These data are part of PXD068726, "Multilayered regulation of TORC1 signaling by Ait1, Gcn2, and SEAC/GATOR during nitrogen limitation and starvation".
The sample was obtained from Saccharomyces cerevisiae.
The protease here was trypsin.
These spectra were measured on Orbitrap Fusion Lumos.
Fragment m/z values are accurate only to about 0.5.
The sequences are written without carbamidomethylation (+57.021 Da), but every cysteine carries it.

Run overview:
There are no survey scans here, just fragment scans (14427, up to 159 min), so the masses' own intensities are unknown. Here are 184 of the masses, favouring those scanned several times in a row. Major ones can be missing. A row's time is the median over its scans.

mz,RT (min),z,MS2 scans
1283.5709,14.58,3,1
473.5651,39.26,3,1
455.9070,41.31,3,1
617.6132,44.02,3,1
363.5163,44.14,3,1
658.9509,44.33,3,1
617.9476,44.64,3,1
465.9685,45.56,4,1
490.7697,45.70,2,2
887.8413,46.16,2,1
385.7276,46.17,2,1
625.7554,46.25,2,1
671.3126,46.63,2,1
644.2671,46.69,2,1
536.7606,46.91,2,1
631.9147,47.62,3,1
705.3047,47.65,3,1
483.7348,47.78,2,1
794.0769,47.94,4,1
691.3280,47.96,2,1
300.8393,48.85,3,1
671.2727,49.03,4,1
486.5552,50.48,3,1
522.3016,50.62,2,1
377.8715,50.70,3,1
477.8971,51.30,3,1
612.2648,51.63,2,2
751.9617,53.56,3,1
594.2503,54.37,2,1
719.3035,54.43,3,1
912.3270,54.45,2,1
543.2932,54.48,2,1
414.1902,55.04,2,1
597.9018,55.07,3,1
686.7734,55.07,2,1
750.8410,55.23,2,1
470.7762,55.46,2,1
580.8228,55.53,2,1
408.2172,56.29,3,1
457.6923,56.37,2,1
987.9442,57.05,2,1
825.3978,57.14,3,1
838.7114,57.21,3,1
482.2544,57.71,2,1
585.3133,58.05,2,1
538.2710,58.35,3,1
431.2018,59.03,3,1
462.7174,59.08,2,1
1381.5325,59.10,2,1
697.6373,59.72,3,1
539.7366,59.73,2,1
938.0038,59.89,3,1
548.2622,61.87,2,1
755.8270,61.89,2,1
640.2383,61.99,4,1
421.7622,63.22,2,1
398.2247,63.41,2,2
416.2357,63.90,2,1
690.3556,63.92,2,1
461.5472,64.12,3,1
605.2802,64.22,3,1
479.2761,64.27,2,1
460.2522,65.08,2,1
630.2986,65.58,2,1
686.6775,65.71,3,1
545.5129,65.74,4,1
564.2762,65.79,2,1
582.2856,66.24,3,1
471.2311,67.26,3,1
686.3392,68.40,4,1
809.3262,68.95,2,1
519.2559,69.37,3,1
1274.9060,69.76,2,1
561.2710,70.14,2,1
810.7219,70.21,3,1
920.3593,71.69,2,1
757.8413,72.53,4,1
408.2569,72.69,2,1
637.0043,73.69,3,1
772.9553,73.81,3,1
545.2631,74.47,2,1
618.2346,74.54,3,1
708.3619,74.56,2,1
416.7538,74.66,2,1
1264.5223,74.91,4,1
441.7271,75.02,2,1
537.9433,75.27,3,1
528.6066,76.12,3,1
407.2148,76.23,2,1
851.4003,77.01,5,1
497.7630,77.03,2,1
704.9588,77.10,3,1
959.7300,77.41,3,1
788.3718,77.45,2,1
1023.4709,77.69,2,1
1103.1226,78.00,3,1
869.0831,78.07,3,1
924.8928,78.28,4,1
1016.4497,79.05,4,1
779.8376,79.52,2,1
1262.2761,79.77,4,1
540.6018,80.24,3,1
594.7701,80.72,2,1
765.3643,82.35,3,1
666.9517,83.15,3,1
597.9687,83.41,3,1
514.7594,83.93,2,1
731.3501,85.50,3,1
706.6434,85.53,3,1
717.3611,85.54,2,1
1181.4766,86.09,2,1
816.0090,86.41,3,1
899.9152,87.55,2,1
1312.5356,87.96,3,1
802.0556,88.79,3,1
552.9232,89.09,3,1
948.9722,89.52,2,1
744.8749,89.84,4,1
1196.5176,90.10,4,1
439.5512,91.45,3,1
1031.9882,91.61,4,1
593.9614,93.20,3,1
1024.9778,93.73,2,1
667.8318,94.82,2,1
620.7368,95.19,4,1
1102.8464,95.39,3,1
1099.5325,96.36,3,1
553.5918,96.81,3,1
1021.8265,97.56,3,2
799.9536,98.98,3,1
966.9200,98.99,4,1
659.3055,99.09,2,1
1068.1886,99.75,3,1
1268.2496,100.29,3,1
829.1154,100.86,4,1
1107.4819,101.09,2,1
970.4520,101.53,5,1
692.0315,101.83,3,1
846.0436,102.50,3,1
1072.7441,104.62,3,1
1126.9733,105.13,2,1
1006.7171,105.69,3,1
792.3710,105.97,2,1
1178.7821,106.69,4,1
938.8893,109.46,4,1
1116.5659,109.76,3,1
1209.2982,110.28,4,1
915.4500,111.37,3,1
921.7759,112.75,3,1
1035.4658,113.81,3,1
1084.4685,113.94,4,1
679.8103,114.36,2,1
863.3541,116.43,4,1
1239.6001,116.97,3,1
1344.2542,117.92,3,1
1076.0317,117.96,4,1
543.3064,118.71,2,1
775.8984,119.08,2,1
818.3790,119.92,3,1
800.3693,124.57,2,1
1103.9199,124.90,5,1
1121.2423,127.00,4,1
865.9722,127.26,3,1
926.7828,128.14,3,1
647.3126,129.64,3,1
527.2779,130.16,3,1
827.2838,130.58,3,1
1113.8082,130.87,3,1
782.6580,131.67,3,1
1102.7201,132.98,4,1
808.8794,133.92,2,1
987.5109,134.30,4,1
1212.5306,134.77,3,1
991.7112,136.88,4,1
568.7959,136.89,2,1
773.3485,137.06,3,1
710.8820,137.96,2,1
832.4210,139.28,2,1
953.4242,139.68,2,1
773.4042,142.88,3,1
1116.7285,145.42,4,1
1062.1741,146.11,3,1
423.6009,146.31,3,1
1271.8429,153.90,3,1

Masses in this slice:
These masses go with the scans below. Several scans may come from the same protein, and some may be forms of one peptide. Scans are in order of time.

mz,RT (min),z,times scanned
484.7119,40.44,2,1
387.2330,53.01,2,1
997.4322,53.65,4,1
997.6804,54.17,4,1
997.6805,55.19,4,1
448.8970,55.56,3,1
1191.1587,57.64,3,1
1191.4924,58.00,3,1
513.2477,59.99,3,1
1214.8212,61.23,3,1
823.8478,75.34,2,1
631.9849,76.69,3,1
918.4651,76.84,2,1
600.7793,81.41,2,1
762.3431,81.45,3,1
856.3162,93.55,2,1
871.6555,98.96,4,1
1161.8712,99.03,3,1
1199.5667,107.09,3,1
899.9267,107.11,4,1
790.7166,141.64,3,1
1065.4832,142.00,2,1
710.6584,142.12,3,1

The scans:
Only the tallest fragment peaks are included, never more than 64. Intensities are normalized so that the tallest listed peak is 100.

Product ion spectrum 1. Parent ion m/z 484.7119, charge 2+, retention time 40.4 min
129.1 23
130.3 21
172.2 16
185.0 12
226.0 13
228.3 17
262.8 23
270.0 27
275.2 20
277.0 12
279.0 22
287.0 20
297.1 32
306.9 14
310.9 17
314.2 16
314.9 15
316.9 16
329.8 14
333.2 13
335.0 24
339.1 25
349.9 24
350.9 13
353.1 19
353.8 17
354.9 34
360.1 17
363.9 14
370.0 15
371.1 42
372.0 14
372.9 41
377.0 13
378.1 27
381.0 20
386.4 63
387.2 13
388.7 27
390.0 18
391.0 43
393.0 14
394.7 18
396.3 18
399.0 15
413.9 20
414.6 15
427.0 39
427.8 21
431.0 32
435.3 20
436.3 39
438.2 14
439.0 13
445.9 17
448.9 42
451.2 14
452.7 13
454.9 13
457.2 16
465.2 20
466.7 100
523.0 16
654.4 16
Explained peaks: no assignments
Sequence: unassigned

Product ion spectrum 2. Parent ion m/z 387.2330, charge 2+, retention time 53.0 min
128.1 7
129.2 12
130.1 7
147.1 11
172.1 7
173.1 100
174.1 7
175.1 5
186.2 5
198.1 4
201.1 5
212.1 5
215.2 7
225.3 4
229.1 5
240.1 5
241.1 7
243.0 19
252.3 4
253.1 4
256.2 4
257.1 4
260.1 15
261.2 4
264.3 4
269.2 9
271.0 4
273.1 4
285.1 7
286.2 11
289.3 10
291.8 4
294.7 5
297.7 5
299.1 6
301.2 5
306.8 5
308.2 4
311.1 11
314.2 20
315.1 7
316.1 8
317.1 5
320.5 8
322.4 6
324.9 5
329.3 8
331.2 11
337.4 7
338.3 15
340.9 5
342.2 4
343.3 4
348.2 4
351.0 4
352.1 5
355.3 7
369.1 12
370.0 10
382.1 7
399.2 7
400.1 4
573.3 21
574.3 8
Explained peaks:
- 147.1: y(1)
- 260.1: y(2)
- 331.2: y(3)
- 573.3: y(7)
- 201.1: b(2)
- 129.2: y(1)-H2O
- 314.2: y(3)-NH3
- 240.1: b(3)-H2O
- 173.1: a(2)
- 574.3: y(7) isotope
Sequence: SLGGGAALK (prob. 0.75)
Source protein: Fatty acid synthase subunit alpha (FAS2, P19097), if the peptide is right

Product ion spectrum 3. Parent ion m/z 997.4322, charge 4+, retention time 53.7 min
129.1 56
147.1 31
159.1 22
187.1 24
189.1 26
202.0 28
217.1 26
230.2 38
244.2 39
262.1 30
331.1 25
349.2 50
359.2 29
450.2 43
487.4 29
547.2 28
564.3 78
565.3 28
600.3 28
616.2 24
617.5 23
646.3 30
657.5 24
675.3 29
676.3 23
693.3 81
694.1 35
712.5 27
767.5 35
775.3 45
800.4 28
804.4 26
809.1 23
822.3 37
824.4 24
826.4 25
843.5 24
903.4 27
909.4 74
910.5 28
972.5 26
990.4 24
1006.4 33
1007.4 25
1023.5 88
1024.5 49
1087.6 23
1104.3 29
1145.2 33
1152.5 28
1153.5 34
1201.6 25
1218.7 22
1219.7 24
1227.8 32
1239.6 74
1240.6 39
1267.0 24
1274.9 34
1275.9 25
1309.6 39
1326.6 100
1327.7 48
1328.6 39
Explained peaks:
- 147.1: y(1)
- 262.1: y(2)
- 349.2: y(3)
- 450.2: y(4)
- 564.3: y(5)
- 693.3: y(6)
- 822.3: y(7)
- 909.4: y(8)
- 1023.5: y(9)
- 1152.5: y(10)
- 1239.6: y(11)
- 1326.6: y(12)
- 1227.8: y(22)++
- 187.1: b(2)
- 646.3: b(6)
- 775.3: b(7)
- 903.4: b(8)
- 990.4: b(9)
- 1104.3: b(10)
- 767.5: b(14)++
- 1274.9: b(23)++
- 129.1: y(1)-H2O
- 331.1: y(3)-H2O
- 547.2: y(5)-NH3
- 804.4: y(7)-H2O
- 1218.7: y(22)-H2O++
- 972.5: b(9)-H2O
- 159.1: a(2)
- 675.3: y(6)-H2O or b(12)++
- 565.3: y(5) isotope
- 1024.5: y(9) isotope
- 1240.6: y(11) isotope
- 1327.7: y(12) isotope
Sequence: VSTKDDEQSNEDNATANNQKDENISSENSEENTSDK (prob. 0.99)
Source protein: Mitochondrial intermembrane space import and assembly protein 40 (MIA40, P36046)

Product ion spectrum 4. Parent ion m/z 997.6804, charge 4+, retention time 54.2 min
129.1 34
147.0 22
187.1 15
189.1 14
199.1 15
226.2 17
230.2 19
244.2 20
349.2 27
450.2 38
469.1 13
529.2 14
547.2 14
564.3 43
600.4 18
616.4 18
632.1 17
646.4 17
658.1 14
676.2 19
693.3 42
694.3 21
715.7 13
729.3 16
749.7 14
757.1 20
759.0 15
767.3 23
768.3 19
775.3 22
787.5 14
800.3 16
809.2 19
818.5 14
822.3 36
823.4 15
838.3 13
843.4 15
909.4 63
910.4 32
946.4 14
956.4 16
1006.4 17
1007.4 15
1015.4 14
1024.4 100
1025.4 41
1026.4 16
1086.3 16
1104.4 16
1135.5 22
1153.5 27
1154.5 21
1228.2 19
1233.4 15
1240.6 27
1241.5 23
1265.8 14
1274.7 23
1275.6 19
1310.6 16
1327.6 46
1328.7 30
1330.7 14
Compared with scan 3, this peptide measures about 0.99 Da heavier. Recurring here: scan 3's y(1), y(3), y(4), y(5), y(6), y(7), y(8) and y(22)++.
Explained peaks:
- 147.0: y(1)
- 349.2: y(3)
- 450.2: y(4)
- 564.3: y(5)
- 693.3: y(6)
- 822.3: y(7)
- 909.4: y(8)
- 1024.4: y(9)
- 1153.5: y(10)
- 1240.6: y(11)
- 1327.6: y(12)
- 1228.2: y(22)++
- 187.1: b(2)
- 646.4: b(6)
- 775.3: b(7)
- 1104.4: b(10)
- 1233.4: b(11)
- 767.3: b(14)++
- 1274.7: b(23)++
- 129.1: y(1)-H2O
- 547.2: y(5)-NH3
- 1006.4: y(9)-H2O
- 1265.8: b(23)-H2O++
- 694.3: y(6) isotope
- 823.4: y(7) isotope
- 910.4: y(8) isotope
- 1025.4: y(9) isotope
- 1154.5: y(10) isotope
- 1241.5: y(11) isotope
- 1328.7: y(12) isotope
Sequence: VSTKDDEQSNEDNATANNQKDENISSEN[+0.9840]SEENTSDK (prob. 0.90); or VSTKDDEQSNEDNATANNQKDENISSENSEEN[+0.9840]TSDK (prob. 0.05)
Source protein: Mitochondrial intermembrane space import and assembly protein 40 (MIA40, P36046)

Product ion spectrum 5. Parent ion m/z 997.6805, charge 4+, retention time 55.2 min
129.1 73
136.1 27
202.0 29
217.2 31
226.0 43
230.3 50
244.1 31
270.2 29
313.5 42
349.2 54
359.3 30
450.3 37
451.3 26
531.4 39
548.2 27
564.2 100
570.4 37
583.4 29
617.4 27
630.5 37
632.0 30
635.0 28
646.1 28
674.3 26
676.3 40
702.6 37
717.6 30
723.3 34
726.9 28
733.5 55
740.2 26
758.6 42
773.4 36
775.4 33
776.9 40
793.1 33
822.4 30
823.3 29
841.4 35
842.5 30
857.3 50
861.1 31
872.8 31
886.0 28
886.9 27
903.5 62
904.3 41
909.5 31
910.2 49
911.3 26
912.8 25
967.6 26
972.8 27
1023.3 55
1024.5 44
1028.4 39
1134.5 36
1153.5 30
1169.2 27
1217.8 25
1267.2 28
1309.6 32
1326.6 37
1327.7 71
Explained peaks:
- 349.2: y(3)
- 450.3: y(4)
- 564.2: y(5)
- 822.4: y(7)
- 909.5: y(8)
- 1024.5: y(9)
- 1153.5: y(10)
- 1327.7: y(12)
- 1028.4: y(18)++
- 531.4: b(5)
- 775.4: b(7)
- 903.5: b(8)
- 617.4: b(11)++
- 967.6: b(18)++
- 1217.8: b(22)++
- 270.2: b(3)-H2O
- 904.3: b(8) isotope
Sequence: VSTKDDEQSNEDNATANNQKDENISSEN[+0.9840]SEENTSDK (prob. 0.15); or VSTKDDEQSNEDNATANNQKDENISSENSEENTSDK selected as M+1 (prob. 0.15); or VSTKDDEQSNEDN[+0.9840]ATANNQKDENISSENSEENTSDK (prob. 0.15); or VSTKDDEQSNEDNATANN[+0.9840]QKDENISSENSEENTSDK (prob. 0.10)
Source protein: Mitochondrial intermembrane space import and assembly protein 40 (MIA40, P36046), if the peptide is right

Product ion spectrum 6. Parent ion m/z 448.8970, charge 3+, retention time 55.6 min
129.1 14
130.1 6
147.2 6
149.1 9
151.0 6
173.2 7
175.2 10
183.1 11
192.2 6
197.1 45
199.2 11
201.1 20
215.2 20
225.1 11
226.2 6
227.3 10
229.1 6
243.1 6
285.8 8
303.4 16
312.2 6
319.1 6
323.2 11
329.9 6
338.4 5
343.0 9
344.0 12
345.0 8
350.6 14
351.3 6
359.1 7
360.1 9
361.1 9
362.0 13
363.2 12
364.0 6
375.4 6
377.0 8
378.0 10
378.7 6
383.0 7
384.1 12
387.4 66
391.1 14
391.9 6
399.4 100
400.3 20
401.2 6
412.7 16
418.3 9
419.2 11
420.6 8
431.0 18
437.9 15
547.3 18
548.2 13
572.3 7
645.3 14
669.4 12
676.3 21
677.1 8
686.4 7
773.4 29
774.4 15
Explained peaks:
- 147.2: y(1)
- 418.3: y(3)
- 547.3: y(4)
- 676.3: y(5)
- 773.4: y(6)
- 387.4: y(6)++
- 437.9: y(7)++
- 243.1: b(2)
- 572.3: b(5)
- 669.4: b(6)
- 399.4: b(7)++
- 129.1: y(1)-H2O
- 215.2: a(2)
- 677.1: y(5) isotope
- 774.4: y(6) isotope
Sequence: EIEVTPEEDRK (prob. 0.99)
Source protein: Allantoate permease (DAL5, P15365)

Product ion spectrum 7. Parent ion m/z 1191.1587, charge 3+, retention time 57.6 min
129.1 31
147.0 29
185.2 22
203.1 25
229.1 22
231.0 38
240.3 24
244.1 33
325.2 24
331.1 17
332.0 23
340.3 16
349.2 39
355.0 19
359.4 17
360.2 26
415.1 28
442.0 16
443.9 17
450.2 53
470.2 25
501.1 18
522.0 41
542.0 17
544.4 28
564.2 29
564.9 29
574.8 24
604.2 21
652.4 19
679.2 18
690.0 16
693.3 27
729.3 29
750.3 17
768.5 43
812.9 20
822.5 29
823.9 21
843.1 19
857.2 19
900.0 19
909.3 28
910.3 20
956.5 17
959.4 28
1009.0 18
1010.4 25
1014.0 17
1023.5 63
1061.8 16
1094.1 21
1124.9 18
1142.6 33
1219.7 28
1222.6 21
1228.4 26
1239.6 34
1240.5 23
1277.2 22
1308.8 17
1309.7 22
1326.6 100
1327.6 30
Relative to scan 3, the neutral mass is about 415.25 Da lighter. The peaks in common include scan 3's y(4), y(5), y(6), y(7), y(8), y(9), y(11) and y(12). Moved by the same mass: scan 3's b(6) to 231.0 (b(2) here), b(7) to 360.2 (b(3) here).
Explained peaks:
- 147.0: y(1)
- 349.2: y(3)
- 450.2: y(4)
- 564.2: y(5)
- 693.3: y(6)
- 822.5: y(7)
- 909.3: y(8)
- 1023.5: y(9)
- 1239.6: y(11)
- 1326.6: y(12)
- 231.0: b(2)
- 360.2: b(3)
- 1010.4: b(18)++
- 129.1: y(1)-H2O
- 244.1: y(2)-H2O
- 331.1: y(3)-H2O
- 470.2: b(4)-H2O
- 203.1: a(2)
- 910.3: y(8) isotope
- 1240.5: y(11) isotope
- 1327.6: y(12) isotope
Sequence: DDEQSNEDNATANNQKDENISSENSEENTSDK (prob. 0.90)
Source protein: Mitochondrial intermembrane space import and assembly protein 40 (MIA40, P36046)

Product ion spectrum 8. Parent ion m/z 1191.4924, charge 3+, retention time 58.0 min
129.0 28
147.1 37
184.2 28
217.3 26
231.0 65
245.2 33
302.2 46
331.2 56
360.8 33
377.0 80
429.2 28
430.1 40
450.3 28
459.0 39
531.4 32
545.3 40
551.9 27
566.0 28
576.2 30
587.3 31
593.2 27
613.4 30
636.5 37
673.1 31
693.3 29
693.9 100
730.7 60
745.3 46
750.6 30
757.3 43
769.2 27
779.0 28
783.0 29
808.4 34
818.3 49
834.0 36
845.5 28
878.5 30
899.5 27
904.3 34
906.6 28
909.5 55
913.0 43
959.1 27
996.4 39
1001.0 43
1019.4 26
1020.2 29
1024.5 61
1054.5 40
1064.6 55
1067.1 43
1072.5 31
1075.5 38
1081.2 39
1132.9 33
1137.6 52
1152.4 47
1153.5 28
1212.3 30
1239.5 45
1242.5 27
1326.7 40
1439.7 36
Explained peaks:
- 147.1: y(1)
- 450.3: y(4)
- 693.3: y(6)
- 909.5: y(8)
- 1152.4: y(10)
- 1239.5: y(11)
- 1326.7: y(12)
- 1439.7: y(13)
- 899.5: y(16)++
- 231.0: b(2)
- 818.3: b(7)
- 1067.1: b(19)++
- 129.0: y(1)-H2O
- 1019.4: a(9)
- 1153.5: y(10) isotope
Sequence: DDEQSNEDNATANNQKDENISSENSEENTSDK selected as M+1 (prob. 0.85)
Source protein: Mitochondrial intermembrane space import and assembly protein 40 (MIA40, P36046)

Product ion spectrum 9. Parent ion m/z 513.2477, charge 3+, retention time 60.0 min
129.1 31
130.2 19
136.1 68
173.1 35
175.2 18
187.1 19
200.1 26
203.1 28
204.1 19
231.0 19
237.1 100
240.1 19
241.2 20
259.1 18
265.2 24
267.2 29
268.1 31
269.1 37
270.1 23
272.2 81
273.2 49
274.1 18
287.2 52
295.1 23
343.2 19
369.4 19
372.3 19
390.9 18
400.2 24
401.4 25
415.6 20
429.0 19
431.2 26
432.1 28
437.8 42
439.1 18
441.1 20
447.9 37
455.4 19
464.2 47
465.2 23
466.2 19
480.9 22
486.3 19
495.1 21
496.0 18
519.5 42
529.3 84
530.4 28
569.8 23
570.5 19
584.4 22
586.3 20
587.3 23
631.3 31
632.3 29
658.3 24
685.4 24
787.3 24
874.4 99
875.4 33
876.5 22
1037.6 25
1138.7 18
Explained peaks:
- 529.3: y(4)
- 265.2: y(4)++
- 658.3: y(5)
- 787.3: y(6)
- 874.4: y(7)
- 437.8: y(7)++
- 1037.6: y(8)
- 519.5: y(8)++
- 1138.7: y(9)
- 569.8: y(9)++
- 173.1: b(2)
- 287.2: b(3)
- 400.2: b(4)
- 129.1: y(1)-H2O
- 269.1: b(3)-H2O
- 259.1: a(3) or y(2)-NH3
- 136.1: Imm-Y
- 530.4: y(4) isotope
- 875.4: y(7) isotope
Sequence: N[+0.9840]GNITYSEEPREK (prob. 0.98)
Source protein: Fatty acid synthase subunit alpha (FAS2, P19097)

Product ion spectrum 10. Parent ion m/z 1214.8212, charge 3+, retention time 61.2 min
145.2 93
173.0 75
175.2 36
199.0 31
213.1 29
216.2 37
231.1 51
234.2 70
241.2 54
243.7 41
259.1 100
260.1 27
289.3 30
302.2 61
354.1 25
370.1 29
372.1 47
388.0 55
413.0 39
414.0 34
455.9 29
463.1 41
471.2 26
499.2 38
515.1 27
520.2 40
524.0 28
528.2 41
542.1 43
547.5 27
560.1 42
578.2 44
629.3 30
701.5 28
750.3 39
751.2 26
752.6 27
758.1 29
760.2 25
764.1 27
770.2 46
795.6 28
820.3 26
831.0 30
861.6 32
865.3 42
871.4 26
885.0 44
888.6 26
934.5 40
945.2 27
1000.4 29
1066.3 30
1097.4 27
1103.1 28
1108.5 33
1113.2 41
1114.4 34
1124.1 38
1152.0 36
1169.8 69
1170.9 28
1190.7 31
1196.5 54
Explained peaks:
- 234.2: y(2)
- 463.1: y(4)
- 578.2: y(5)
- 750.3: y(7)
- 1108.5: y(10)
- 1169.8: y(21)++
- 173.0: b(2)
- 302.2: b(3)
- 560.1: b(5)
- 760.2: b(7)
- 945.2: b(18)++
- 145.2: a(2)
Sequence: TAEEELSSGGEQSPENEDDNNSKSDENGDDNDSK (prob. 0.90)
Source protein: Mitochondrial intermembrane space import and assembly protein 40 (MIA40, P36046)

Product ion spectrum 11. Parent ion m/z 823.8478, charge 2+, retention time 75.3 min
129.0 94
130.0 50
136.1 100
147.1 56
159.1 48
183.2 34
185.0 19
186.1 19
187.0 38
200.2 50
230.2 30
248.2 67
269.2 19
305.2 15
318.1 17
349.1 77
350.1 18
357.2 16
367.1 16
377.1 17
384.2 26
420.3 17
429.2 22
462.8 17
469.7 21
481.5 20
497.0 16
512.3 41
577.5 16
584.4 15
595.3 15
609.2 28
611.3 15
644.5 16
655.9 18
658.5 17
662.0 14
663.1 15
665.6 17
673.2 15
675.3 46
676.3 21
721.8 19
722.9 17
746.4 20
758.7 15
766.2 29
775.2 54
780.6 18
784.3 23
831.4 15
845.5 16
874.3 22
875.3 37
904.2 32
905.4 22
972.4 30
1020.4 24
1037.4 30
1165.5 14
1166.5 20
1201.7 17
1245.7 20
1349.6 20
Explained peaks:
- 147.1: y(1)
- 248.2: y(2)
- 349.1: y(3)
- 512.3: y(4)
- 675.3: y(5)
- 904.2: y(7)
- 1165.5: y(9)
- 200.2: b(2)
- 367.1: b(3)
- 972.4: b(8)
- 129.0: y(1)-H2O
- 230.2: y(2)-H2O
- 1349.6: y(11)-H3PO4
- 183.2: b(2)-NH3
- 269.2: b(3)-H3PO4
- 384.2: b(4)-H3PO4
- 874.3: b(8)-H3PO4
- 1037.4: b(9)-H3PO4
- 775.2: prec-H3PO4++
- 136.1: Imm-Y
- 676.3: y(5) isotope
- 905.4: y(7) isotope
Sequence: KAS[+79.9663]DNFNDYYTTK (prob. 0.99)
Source protein: Protein DSE1 (DSE1, P40077)

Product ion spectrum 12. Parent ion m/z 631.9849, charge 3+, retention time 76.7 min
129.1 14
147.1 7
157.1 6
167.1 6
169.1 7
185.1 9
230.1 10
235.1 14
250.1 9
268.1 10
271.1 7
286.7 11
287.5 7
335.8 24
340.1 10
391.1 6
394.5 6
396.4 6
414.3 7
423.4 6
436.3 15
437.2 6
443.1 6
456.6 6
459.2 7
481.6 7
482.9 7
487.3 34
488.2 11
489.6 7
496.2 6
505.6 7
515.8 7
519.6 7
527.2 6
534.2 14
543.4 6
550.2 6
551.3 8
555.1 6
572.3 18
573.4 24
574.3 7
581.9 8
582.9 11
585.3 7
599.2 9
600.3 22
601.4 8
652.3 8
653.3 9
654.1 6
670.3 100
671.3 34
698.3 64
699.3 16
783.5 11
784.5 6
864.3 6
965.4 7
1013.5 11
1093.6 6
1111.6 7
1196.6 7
Explained peaks:
- 147.1: y(1)
- 436.3: y(4)
- 573.4: y(5)
- 670.3: y(6)
- 335.8: y(6)++
- 783.5: y(7)
- 1196.6: y(11)
- 271.1: b(2)
- 585.3: b(4)
- 698.3: b(5)
- 1111.6: b(9)
- 230.1: y(2)-H2O
- 340.1: b(3)-H3PO4
- 600.3: b(5)-H3PO4
- 864.3: b(7)-H2O
- 443.1: b(8)-H3PO4++
- 1013.5: b(9)-H3PO4
- 129.1: a(1) or y(1)-H2O
- 487.3: b(4)-H3PO4 or b(12)+++
- 653.3: y(6)-NH3 or b(11)-NH3++
- 437.2: y(4) isotope
- 574.3: y(5) isotope
- 601.4: b(5)-H3PO4 isotope
- 671.3: y(6) isotope
- 699.3: b(5) isotope
Sequence: RNS[+79.9663]FIPSTQIPHSTTK (prob. 0.99)
Source protein: Transcriptional regulatory protein TOD6 (TOD6, P34219)

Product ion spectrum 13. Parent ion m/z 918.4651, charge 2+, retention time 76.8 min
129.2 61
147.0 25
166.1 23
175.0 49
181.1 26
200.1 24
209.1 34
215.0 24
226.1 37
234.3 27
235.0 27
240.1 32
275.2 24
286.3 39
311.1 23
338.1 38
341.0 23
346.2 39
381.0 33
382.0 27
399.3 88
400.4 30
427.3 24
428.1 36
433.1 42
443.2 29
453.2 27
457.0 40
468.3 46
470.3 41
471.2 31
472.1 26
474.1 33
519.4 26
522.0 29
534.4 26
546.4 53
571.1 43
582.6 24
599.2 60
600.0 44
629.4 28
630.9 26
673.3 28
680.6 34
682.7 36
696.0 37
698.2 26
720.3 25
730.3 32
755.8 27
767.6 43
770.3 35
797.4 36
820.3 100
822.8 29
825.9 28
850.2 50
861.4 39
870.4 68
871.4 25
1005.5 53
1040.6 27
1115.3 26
Explained peaks:
- 147.0: y(1)
- 275.2: y(2)
- 346.2: y(3)
- 433.1: y(4)
- 546.4: y(5)
- 870.4: y(8)
- 861.4: y(15)++
- 399.3: b(3)
- 470.3: b(4)
- 599.2: b(5)
- 698.2: b(6)
- 129.2: y(1)-H2O
- 1040.6: y(10)-H3PO4
- 453.2: b(4)-NH3
- 234.3: a(2)
- 400.4: b(3) isotope
- 871.4: y(8) isotope
Sequence: NFHAEVST[+79.9663]PQVLSAKK (prob. 0.80); or NFHAEVS[+79.9663]TPQVLSAKK (prob. 0.20)
Source protein: Homocitrate synthase, cytosolic isozyme (LYS20, P48570)

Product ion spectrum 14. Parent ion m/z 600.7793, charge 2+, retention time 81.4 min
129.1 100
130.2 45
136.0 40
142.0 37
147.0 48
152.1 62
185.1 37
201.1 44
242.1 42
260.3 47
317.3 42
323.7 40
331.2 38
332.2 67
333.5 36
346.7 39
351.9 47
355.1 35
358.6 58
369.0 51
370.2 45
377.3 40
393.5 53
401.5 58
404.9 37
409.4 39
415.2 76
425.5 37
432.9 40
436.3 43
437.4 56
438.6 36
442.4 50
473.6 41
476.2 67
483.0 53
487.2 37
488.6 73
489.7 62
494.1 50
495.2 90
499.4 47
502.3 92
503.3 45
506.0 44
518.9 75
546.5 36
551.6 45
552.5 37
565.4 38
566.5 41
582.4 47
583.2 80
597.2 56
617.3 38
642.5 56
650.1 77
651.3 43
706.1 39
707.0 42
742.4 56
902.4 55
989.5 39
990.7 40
Explained peaks:
- 147.0: y(1)
- 260.3: y(2)
- 617.3: y(5)
- 201.1: b(2)
- 129.1: y(1)-H2O
- 902.4: y(8)-H3PO4
- 989.5: y(9)-H3PO4
- 551.6: prec-H3PO4++
Sequence: ISS[+79.9663]TDEEVLK (prob. 0.65); or ISST[+79.9663]DEEVLK (prob. 0.25)
Source protein: Peroxisomal membrane protein PEX30 (PEX30, Q06169)

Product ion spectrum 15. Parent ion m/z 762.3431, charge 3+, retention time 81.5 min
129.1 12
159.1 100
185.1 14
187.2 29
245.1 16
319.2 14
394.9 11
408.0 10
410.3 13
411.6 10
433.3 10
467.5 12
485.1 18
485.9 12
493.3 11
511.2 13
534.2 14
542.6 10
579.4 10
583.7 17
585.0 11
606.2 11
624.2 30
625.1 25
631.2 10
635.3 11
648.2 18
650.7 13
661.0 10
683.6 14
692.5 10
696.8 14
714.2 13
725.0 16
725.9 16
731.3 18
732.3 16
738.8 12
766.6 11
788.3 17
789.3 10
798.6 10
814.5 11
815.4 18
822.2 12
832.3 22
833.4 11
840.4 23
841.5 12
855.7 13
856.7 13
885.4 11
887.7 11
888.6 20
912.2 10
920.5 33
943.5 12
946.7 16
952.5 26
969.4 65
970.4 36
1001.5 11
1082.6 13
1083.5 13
Explained peaks:
- 319.2: y(3)
- 433.3: y(4)
- 534.2: y(5)
- 648.2: y(6)
- 1001.5: y(9)
- 159.1: b(2)
- 410.3: b(4)
- 511.2: b(5)
- 840.4: b(8)
- 969.4: b(9)
- 485.1: b(9)++
- 1082.6: b(10)
- 731.3: y(7)-H3PO4
- 832.3: y(8)-H3PO4
- 606.2: b(6)-H2O
- 245.1: a(3) or y(2)-NH3
- 833.4: y(8)-H3PO4 isotope
- 841.5: b(8) isotope
- 970.4: b(9) isotope
Sequence: SANHTLTDELTTATT[+79.9663]NTNGDK (prob. 0.65); or SANHTLTDELTTAT[+79.9663]TNTNGDK (prob. 0.30)
Source protein: GTP-binding protein RHO5 (RHO5, P53879)

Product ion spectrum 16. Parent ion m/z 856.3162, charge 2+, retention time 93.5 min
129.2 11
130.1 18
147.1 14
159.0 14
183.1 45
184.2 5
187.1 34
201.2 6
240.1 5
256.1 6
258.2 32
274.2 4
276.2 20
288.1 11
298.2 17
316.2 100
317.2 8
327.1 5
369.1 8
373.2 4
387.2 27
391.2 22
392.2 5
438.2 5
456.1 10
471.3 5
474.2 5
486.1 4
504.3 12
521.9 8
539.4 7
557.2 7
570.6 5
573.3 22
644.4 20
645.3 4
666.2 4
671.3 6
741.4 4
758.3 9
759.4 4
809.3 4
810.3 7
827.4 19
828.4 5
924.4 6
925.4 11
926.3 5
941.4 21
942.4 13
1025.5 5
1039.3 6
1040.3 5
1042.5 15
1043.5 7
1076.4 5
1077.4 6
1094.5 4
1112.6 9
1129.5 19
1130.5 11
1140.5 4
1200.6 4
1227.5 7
Explained peaks:
- 147.1: y(1)
- 276.2: y(2)
- 391.2: y(3)
- 504.3: y(4)
- 130.1: b(1)
- 201.2: b(2)
- 316.2: b(3)
- 387.2: b(4)
- 474.2: b(5)
- 258.2: y(2)-H2O
- 373.2: y(3)-H2O
- 573.3: y(5)-H3PO4
- 644.4: y(6)-H3PO4
- 925.4: y(8)-H3PO4
- 1039.3: y(9)-H3PO4
- 1140.5: y(10)-H3PO4
- 1227.5: y(11)-H3PO4
- 183.1: b(2)-H2O
- 298.2: b(3)-H2O
- 369.1: b(4)-H2O
- 456.1: b(5)-H2O
- 557.2: b(6)-H2O
- 288.1: a(3)
- 758.3: b(8)-H3PO4 or y(7)-H3PO4
- 392.2: y(3) isotope
- 645.3: y(6)-H3PO4 isotope
- 926.3: y(8)-H3PO4 isotope
Sequence: [+42.0106]-SADASTNS[+79.9663]NAS[+79.9663]LDEK (prob. 0.75); or [+42.0106]-SADAST[+79.9663]NSNAS[+79.9663]LDEK (prob. 0.15)
Source protein: Allantoate permease (DAL5, P15365)

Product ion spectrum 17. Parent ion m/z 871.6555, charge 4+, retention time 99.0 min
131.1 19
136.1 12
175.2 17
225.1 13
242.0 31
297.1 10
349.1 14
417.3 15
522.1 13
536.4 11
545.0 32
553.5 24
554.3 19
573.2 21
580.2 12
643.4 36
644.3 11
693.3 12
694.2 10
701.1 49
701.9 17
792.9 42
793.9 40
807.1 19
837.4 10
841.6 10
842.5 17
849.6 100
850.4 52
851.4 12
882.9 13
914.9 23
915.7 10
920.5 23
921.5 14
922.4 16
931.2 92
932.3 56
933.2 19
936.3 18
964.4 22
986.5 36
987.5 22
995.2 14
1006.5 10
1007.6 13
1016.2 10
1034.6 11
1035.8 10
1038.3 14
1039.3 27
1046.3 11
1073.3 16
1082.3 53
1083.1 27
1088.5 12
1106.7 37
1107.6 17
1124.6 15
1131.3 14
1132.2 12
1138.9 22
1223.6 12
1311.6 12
Explained peaks:
- 175.2: y(1)
- 573.2: y(5)
- 842.5: y(7)
- 522.1: y(9)++
- 643.4: y(11)++
- 701.1: y(12)++
- 1131.3: y(19)++
- 580.2: b(5)
- 693.3: b(6)
- 936.3: b(8)
- 1124.6: b(10)
- 1223.6: b(11)
- 792.9: y(14)-H3PO4++
- 849.6: y(15)-H3PO4++
- 1082.3: y(19)-H3PO4++
- 1006.5: b(9)-NH3
- 931.2: y(24)+++ or y(16)-H3PO4++
- 136.1: Imm-Y
Sequence: VNNDHINESTVSSQYLS[+79.9663]DDNELSLRPATER (prob. 0.99)
Source protein: Transposon Ty2-DR1 Gag polyprotein (TY2A-DR1, Q12392) (or a close relative)

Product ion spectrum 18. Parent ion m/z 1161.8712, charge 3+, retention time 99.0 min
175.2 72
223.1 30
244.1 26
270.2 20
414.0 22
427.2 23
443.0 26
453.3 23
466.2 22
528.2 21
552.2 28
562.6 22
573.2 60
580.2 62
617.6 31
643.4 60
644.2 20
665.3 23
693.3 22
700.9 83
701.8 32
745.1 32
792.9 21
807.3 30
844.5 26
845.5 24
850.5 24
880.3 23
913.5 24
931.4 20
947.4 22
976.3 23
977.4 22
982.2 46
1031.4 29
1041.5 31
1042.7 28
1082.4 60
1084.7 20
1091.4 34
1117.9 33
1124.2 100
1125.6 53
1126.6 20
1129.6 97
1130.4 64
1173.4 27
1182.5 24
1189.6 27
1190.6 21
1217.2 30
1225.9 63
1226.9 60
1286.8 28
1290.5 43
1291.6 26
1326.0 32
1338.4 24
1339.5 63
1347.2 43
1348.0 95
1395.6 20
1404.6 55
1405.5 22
Same neutral mass as scan 17, at another charge and at about the same time. The peaks in common include that scan's b(5), b(6), y(1), y(5), y(11)++ and y(12)++.
Explained peaks:
- 175.2: y(1)
- 573.2: y(5)
- 643.4: y(11)++
- 700.9: y(12)++
- 1339.5: y(23)++
- 443.0: b(4)
- 580.2: b(5)
- 693.3: b(6)
- 807.3: b(7)
- 562.6: b(10)++
- 792.9: y(14)-H3PO4++
- 1347.2: y(24)-H3PO4++
- 552.2: a(5)
- 665.3: a(6)
- 931.4: y(24)+++ or y(16)-H3PO4++
- 1129.6: prec-H3PO4+++
Sequence: VNNDHINESTVSSQYLS[+79.9663]DDNELSLRPATER (prob. 0.65); or VNNDHINESTVS[+79.9663]SQYLSDDNELSLRPATER (prob. 0.10); or VNNDHINES[+79.9663]TVSSQYLSDDNELSLRPATER (prob. 0.10); or VNNDHINESTVSS[+79.9663]QYLSDDNELSLRPATER (prob. 0.10)
Source protein: Transposon Ty2-DR1 Gag polyprotein (TY2A-DR1, Q12392) (or a close relative)

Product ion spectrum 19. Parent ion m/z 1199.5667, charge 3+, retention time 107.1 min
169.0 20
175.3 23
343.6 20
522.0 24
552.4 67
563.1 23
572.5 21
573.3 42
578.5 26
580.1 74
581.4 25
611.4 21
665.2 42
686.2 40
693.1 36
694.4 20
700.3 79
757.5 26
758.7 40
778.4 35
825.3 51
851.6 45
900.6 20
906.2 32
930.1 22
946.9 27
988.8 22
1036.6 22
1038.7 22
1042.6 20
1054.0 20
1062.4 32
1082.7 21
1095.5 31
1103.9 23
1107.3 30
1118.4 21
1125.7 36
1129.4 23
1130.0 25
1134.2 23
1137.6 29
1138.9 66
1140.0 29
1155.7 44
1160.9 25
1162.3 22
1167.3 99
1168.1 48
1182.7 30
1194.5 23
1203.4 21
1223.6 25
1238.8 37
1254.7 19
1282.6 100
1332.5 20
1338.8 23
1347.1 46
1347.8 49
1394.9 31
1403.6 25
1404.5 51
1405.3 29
Explained peaks:
- 686.2: y(6)
- 343.6: y(6)++
- 1155.7: y(10)
- 578.5: y(10)++
- 1036.6: y(17)++
- 580.1: b(5)
- 693.1: b(6)
- 1223.6: b(11)
- 1103.9: b(29)+++
- 1137.6: y(10)-H2O
- 1403.6: y(25)-H3PO4++
- 563.1: b(5)-NH3 or b(10)++
- 825.3: y(21)+++ or y(7)-NH3
- 1042.6: y(9) or b(18)++
- 1167.3: prec-H3PO4+++
Sequence: VNNDHINESTVSSQYLS[+79.9663]DDNELSLRPATERI (prob. 0.45); or VNNDHINESTVS[+79.9663]SQYLSDDNELSLRPATERI (prob. 0.30); or VNNDHINESTVSS[+79.9663]QYLSDDNELSLRPATERI (prob. 0.15)
Source protein: Transposon Ty2-DR1 Gag polyprotein (TY2A-DR1, Q12392) (or a close relative)

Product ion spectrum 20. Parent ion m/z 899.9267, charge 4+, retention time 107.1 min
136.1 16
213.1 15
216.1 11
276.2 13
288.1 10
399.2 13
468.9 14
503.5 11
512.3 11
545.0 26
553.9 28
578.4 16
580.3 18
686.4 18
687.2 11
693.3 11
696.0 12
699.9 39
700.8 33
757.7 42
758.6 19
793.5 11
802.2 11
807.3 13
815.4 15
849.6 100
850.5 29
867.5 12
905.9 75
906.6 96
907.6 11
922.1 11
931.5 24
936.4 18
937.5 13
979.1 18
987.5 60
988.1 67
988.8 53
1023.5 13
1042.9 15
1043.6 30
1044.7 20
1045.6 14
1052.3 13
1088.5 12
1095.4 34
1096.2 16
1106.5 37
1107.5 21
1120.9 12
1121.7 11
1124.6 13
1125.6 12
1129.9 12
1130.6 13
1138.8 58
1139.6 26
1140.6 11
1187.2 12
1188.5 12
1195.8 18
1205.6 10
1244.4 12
Against scan 17, this peptide measures about 113.08 Da heavier. Shared peaks include scan 17's b(5), b(6), b(8) and b(10). Shifted by that mass, divided by the ion's charge: scan 17's y(1) to 288.1 (y(2) here), y(5) to 686.4 (y(6) here), y(9)++ to 578.4 (y(10)++ here), y(12)++ to 757.7 (y(13)++ here).
Explained peaks:
- 288.1: y(2)
- 686.4: y(6)
- 578.4: y(10)++
- 757.7: y(13)++
- 580.3: b(5)
- 693.3: b(6)
- 807.3: b(7)
- 936.4: b(8)
- 468.9: b(8)++
- 1023.5: b(9)
- 512.3: b(9)++
- 1124.6: b(10)
- 399.2: y(3)-H2O
- 849.6: y(15)-H3PO4++
- 905.9: y(16)-H3PO4++
- 987.5: y(17)-H3PO4++
- 1095.4: y(19)-H3PO4++
- 1138.8: y(20)-H3PO4++
- 1106.5: b(10)-H2O
- 1205.6: b(11)-H2O
- 136.1: Imm-Y
- 937.5: b(8) isotope
- 1107.5: b(10)-H2O isotope
- 1125.6: b(10) isotope
Sequence: VNNDHINESTVSSQYLS[+79.9663]DDNELSLRPATERI (prob. 0.99)
Source protein: Transposon Ty2-DR1 Gag polyprotein (TY2A-DR1, Q12392) (or a close relative)

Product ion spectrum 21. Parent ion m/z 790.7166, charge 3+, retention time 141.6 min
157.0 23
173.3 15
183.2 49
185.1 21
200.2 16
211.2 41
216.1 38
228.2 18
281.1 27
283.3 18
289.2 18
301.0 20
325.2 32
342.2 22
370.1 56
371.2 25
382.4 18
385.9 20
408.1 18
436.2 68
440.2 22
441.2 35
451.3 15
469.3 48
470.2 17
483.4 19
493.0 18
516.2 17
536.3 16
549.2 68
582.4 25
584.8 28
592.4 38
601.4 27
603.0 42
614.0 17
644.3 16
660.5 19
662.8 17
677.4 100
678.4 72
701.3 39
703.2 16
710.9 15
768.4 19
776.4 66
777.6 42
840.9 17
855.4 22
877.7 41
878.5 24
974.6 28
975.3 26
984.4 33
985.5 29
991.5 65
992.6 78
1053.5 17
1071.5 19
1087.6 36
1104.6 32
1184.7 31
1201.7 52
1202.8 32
Explained peaks:
- 289.2: y(2)
- 436.2: y(3)
- 549.2: y(4)
- 677.4: y(5)
- 776.4: y(6)
- 991.5: y(8)
- 1104.6: y(9)
- 1201.7: y(10)
- 601.4: y(10)++
- 185.1: b(2)
- 370.1: b(4)
- 469.3: b(5)
- 974.6: y(8)-NH3
- 1087.6: y(9)-NH3
- 281.1: b(3)-H2O
- 451.3: b(5)-H2O
- 701.3: b(7)-H3PO4
- 855.4: b(9)-H3PO4
- 984.4: b(10)-H3PO4
- 493.0: b(10)-H3PO4++
- 1071.5: b(11)-H3PO4
- 536.3: b(11)-H3PO4++
- 584.8: b(12)-H3PO4++
- 342.2: a(4)
- 470.2: b(5) isotope
- 777.6: y(6) isotope
- 1202.8: y(10) isotope
Sequence: SPNAVYS[+79.9663]PGESPLNTVQLFNR (prob. 0.75); or SPNAVYSPGES[+79.9663]PLNTVQLFNR (prob. 0.20)
Source protein: MAP kinase kinase kinase SSK2 (SSK2, P53599)

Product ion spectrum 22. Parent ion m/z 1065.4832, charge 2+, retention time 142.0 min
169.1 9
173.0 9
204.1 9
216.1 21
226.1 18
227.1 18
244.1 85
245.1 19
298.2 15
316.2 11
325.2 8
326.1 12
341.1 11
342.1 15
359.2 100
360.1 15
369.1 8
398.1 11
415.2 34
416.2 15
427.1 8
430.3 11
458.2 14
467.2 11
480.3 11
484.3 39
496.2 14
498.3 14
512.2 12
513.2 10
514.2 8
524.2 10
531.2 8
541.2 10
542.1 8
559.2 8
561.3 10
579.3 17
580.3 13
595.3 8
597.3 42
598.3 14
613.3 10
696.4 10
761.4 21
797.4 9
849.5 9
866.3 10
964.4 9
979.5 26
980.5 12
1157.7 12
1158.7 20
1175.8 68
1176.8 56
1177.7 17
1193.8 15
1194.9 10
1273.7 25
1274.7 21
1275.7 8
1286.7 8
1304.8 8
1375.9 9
Explained peaks:
- 204.1: y(2)
- 415.2: y(4)
- 1175.8: y(10)
- 244.1: b(2)
- 359.2: b(3)
- 458.2: b(4)
- 559.2: b(5)
- 484.3: y(5)-H3PO4
- 597.3: y(6)-H3PO4
- 696.4: y(7)-H3PO4
- 797.4: y(8)-H3PO4
- 964.4: y(9)-H3PO4
- 1273.7: y(12)-H3PO4
- 226.1: b(2)-H2O
- 341.1: b(3)-H2O
- 342.1: b(3)-NH3
- 541.2: b(5)-H2O
- 613.3: b(6)-NH3
- 216.1: a(2)
- 430.3: a(4)
- 531.2: a(5)
- 360.1: b(3) isotope
- 598.3: y(6)-H3PO4 isotope
- 1176.8: y(10) isotope
Sequence: NEDVTAEPVLS[+79.9663]TVLS[+79.9663]PNGK (prob. 0.90); or NEDVTAEPVLST[+79.9663]VLS[+79.9663]PNGK (prob. 0.10)
Source protein: Allantoate permease (DAL5, P15365)

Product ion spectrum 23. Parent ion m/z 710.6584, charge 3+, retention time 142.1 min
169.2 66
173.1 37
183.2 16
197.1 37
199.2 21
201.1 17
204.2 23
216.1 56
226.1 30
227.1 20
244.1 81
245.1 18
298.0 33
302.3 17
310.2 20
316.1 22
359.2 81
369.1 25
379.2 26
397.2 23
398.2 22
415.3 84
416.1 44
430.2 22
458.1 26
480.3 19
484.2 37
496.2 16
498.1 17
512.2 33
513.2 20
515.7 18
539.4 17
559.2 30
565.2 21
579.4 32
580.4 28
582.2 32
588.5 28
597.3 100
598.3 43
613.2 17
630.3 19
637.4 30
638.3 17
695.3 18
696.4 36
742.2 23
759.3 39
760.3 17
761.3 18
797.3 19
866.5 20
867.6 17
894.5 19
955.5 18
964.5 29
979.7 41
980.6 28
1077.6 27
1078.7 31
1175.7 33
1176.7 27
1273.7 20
Same neutral mass as scan 22, at another charge and at about the same time. Shared peaks include that scan's b(2), b(3), b(4), b(5), y(2) and y(4).
Explained peaks:
- 204.2: y(2)
- 415.3: y(4)
- 582.2: y(5)
- 695.3: y(6)
- 588.5: y(10)++
- 244.1: b(2)
- 359.2: b(3)
- 458.1: b(4)
- 559.2: b(5)
- 630.3: b(6)
- 759.3: b(7)
- 955.5: b(9)
- 484.2: y(5)-H3PO4
- 565.2: y(5)-NH3
- 597.3: y(6)-H3PO4
- 696.4: y(7)-H3PO4
- 1077.6: y(10)-H3PO4
- 539.4: y(10)-H3PO4++
- 637.4: y(12)-H3PO4++
- 226.1: b(2)-H2O
- 613.2: b(6)-NH3
- 216.1: a(2)
- 598.3: y(6)-H3PO4 isotope
- 760.3: b(7) isotope
Sequence: NEDVTAEPVLS[+79.9663]TVLS[+79.9663]PNGK (prob. 0.90); or NEDVTAEPVLST[+79.9663]VLS[+79.9663]PNGK (prob. 0.10)
Source protein: Allantoate permease (DAL5, P15365)

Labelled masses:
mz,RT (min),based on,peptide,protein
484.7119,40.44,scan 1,unlabelled,-
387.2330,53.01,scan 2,SLGGGAALK (uncertain),"FAS2, if the peptide is right"
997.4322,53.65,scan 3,VSTKDDEQSNEDNATANNQKDENISSENSEENTSDK,MIA40
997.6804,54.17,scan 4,VSTKDDEQSNEDNATANNQKDENISSEN[+0.9840]SEENTSDK (site uncertain),MIA40
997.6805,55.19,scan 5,VSTKDDEQSNEDNATANNQKDENISSEN[+0.9840]SEENTSDK (only a guess),"MIA40, if the peptide is right"
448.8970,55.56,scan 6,EIEVTPEEDRK,DAL5
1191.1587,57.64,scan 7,DDEQSNEDNATANNQKDENISSENSEENTSDK,MIA40
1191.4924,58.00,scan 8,DDEQSNEDNATANNQKDENISSENSEENTSDK selected as M+1,MIA40
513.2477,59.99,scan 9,N[+0.9840]GNITYSEEPREK,FAS2
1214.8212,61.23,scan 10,TAEEELSSGGEQSPENEDDNNSKSDENGDDNDSK,MIA40
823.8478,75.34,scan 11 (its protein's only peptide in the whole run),KAS[+79.9663]DNFNDYYTTK,DSE1 (rests on one peptide)
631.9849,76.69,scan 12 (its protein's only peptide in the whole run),RNS[+79.9663]FIPSTQIPHSTTK,TOD6 (rests on one peptide)
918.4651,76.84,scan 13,NFHAEVST[+79.9663]PQVLSAKK (site uncertain),LYS20
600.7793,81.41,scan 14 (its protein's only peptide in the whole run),ISS[+79.9663]TDEEVLK (site uncertain),PEX30 (rests on one peptide)
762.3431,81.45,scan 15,SANHTLTDELTTATT[+79.9663]NTNGDK (site uncertain),RHO5
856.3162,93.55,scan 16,[+42.0106]-SADASTNS[+79.9663]NAS[+79.9663]LDEK (site uncertain),DAL5
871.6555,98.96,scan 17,VNNDHINESTVSSQYLS[+79.9663]DDNELSLRPATER,TY2A-DR1 (or a close relative)
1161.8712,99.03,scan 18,VNNDHINESTVSSQYLS[+79.9663]DDNELSLRPATER (site uncertain),TY2A-DR1 (or a close relative)
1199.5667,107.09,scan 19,VNNDHINESTVSSQYLS[+79.9663]DDNELSLRPATERI (site uncertain),TY2A-DR1 (or a close relative)
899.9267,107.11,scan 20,VNNDHINESTVSSQYLS[+79.9663]DDNELSLRPATERI,TY2A-DR1 (or a close relative)
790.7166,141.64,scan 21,SPNAVYS[+79.9663]PGESPLNTVQLFNR (site uncertain),SSK2
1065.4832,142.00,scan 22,NEDVTAEPVLS[+79.9663]TVLS[+79.9663]PNGK (site uncertain),DAL5
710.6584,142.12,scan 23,NEDVTAEPVLS[+79.9663]TVLS[+79.9663]PNGK (site uncertain),DAL5

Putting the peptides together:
- Scans 3, 4, 7, 8 and 10: 3 peptides of Mitochondrial intermembrane space import and assembly protein 40 (MIA40, P36046). These scans cover residues 82-115 and 162-197 of its 403 residues. Scan 5 may belong here too.
- Scans 6, 16, 22 and 23: 3 peptides of Allantoate permease (DAL5, P15365). These scans cover residues 2-16, 28-46 and 66-76 of its 543 residues.
- Scans 17, 18, 19 and 20: 2 peptides of Transposon Ty2-DR1 Gag polyprotein (TY2A-DR1, Q12392). These scans cover residues 408-438 of its 438 residues. Each could also come from a close relative.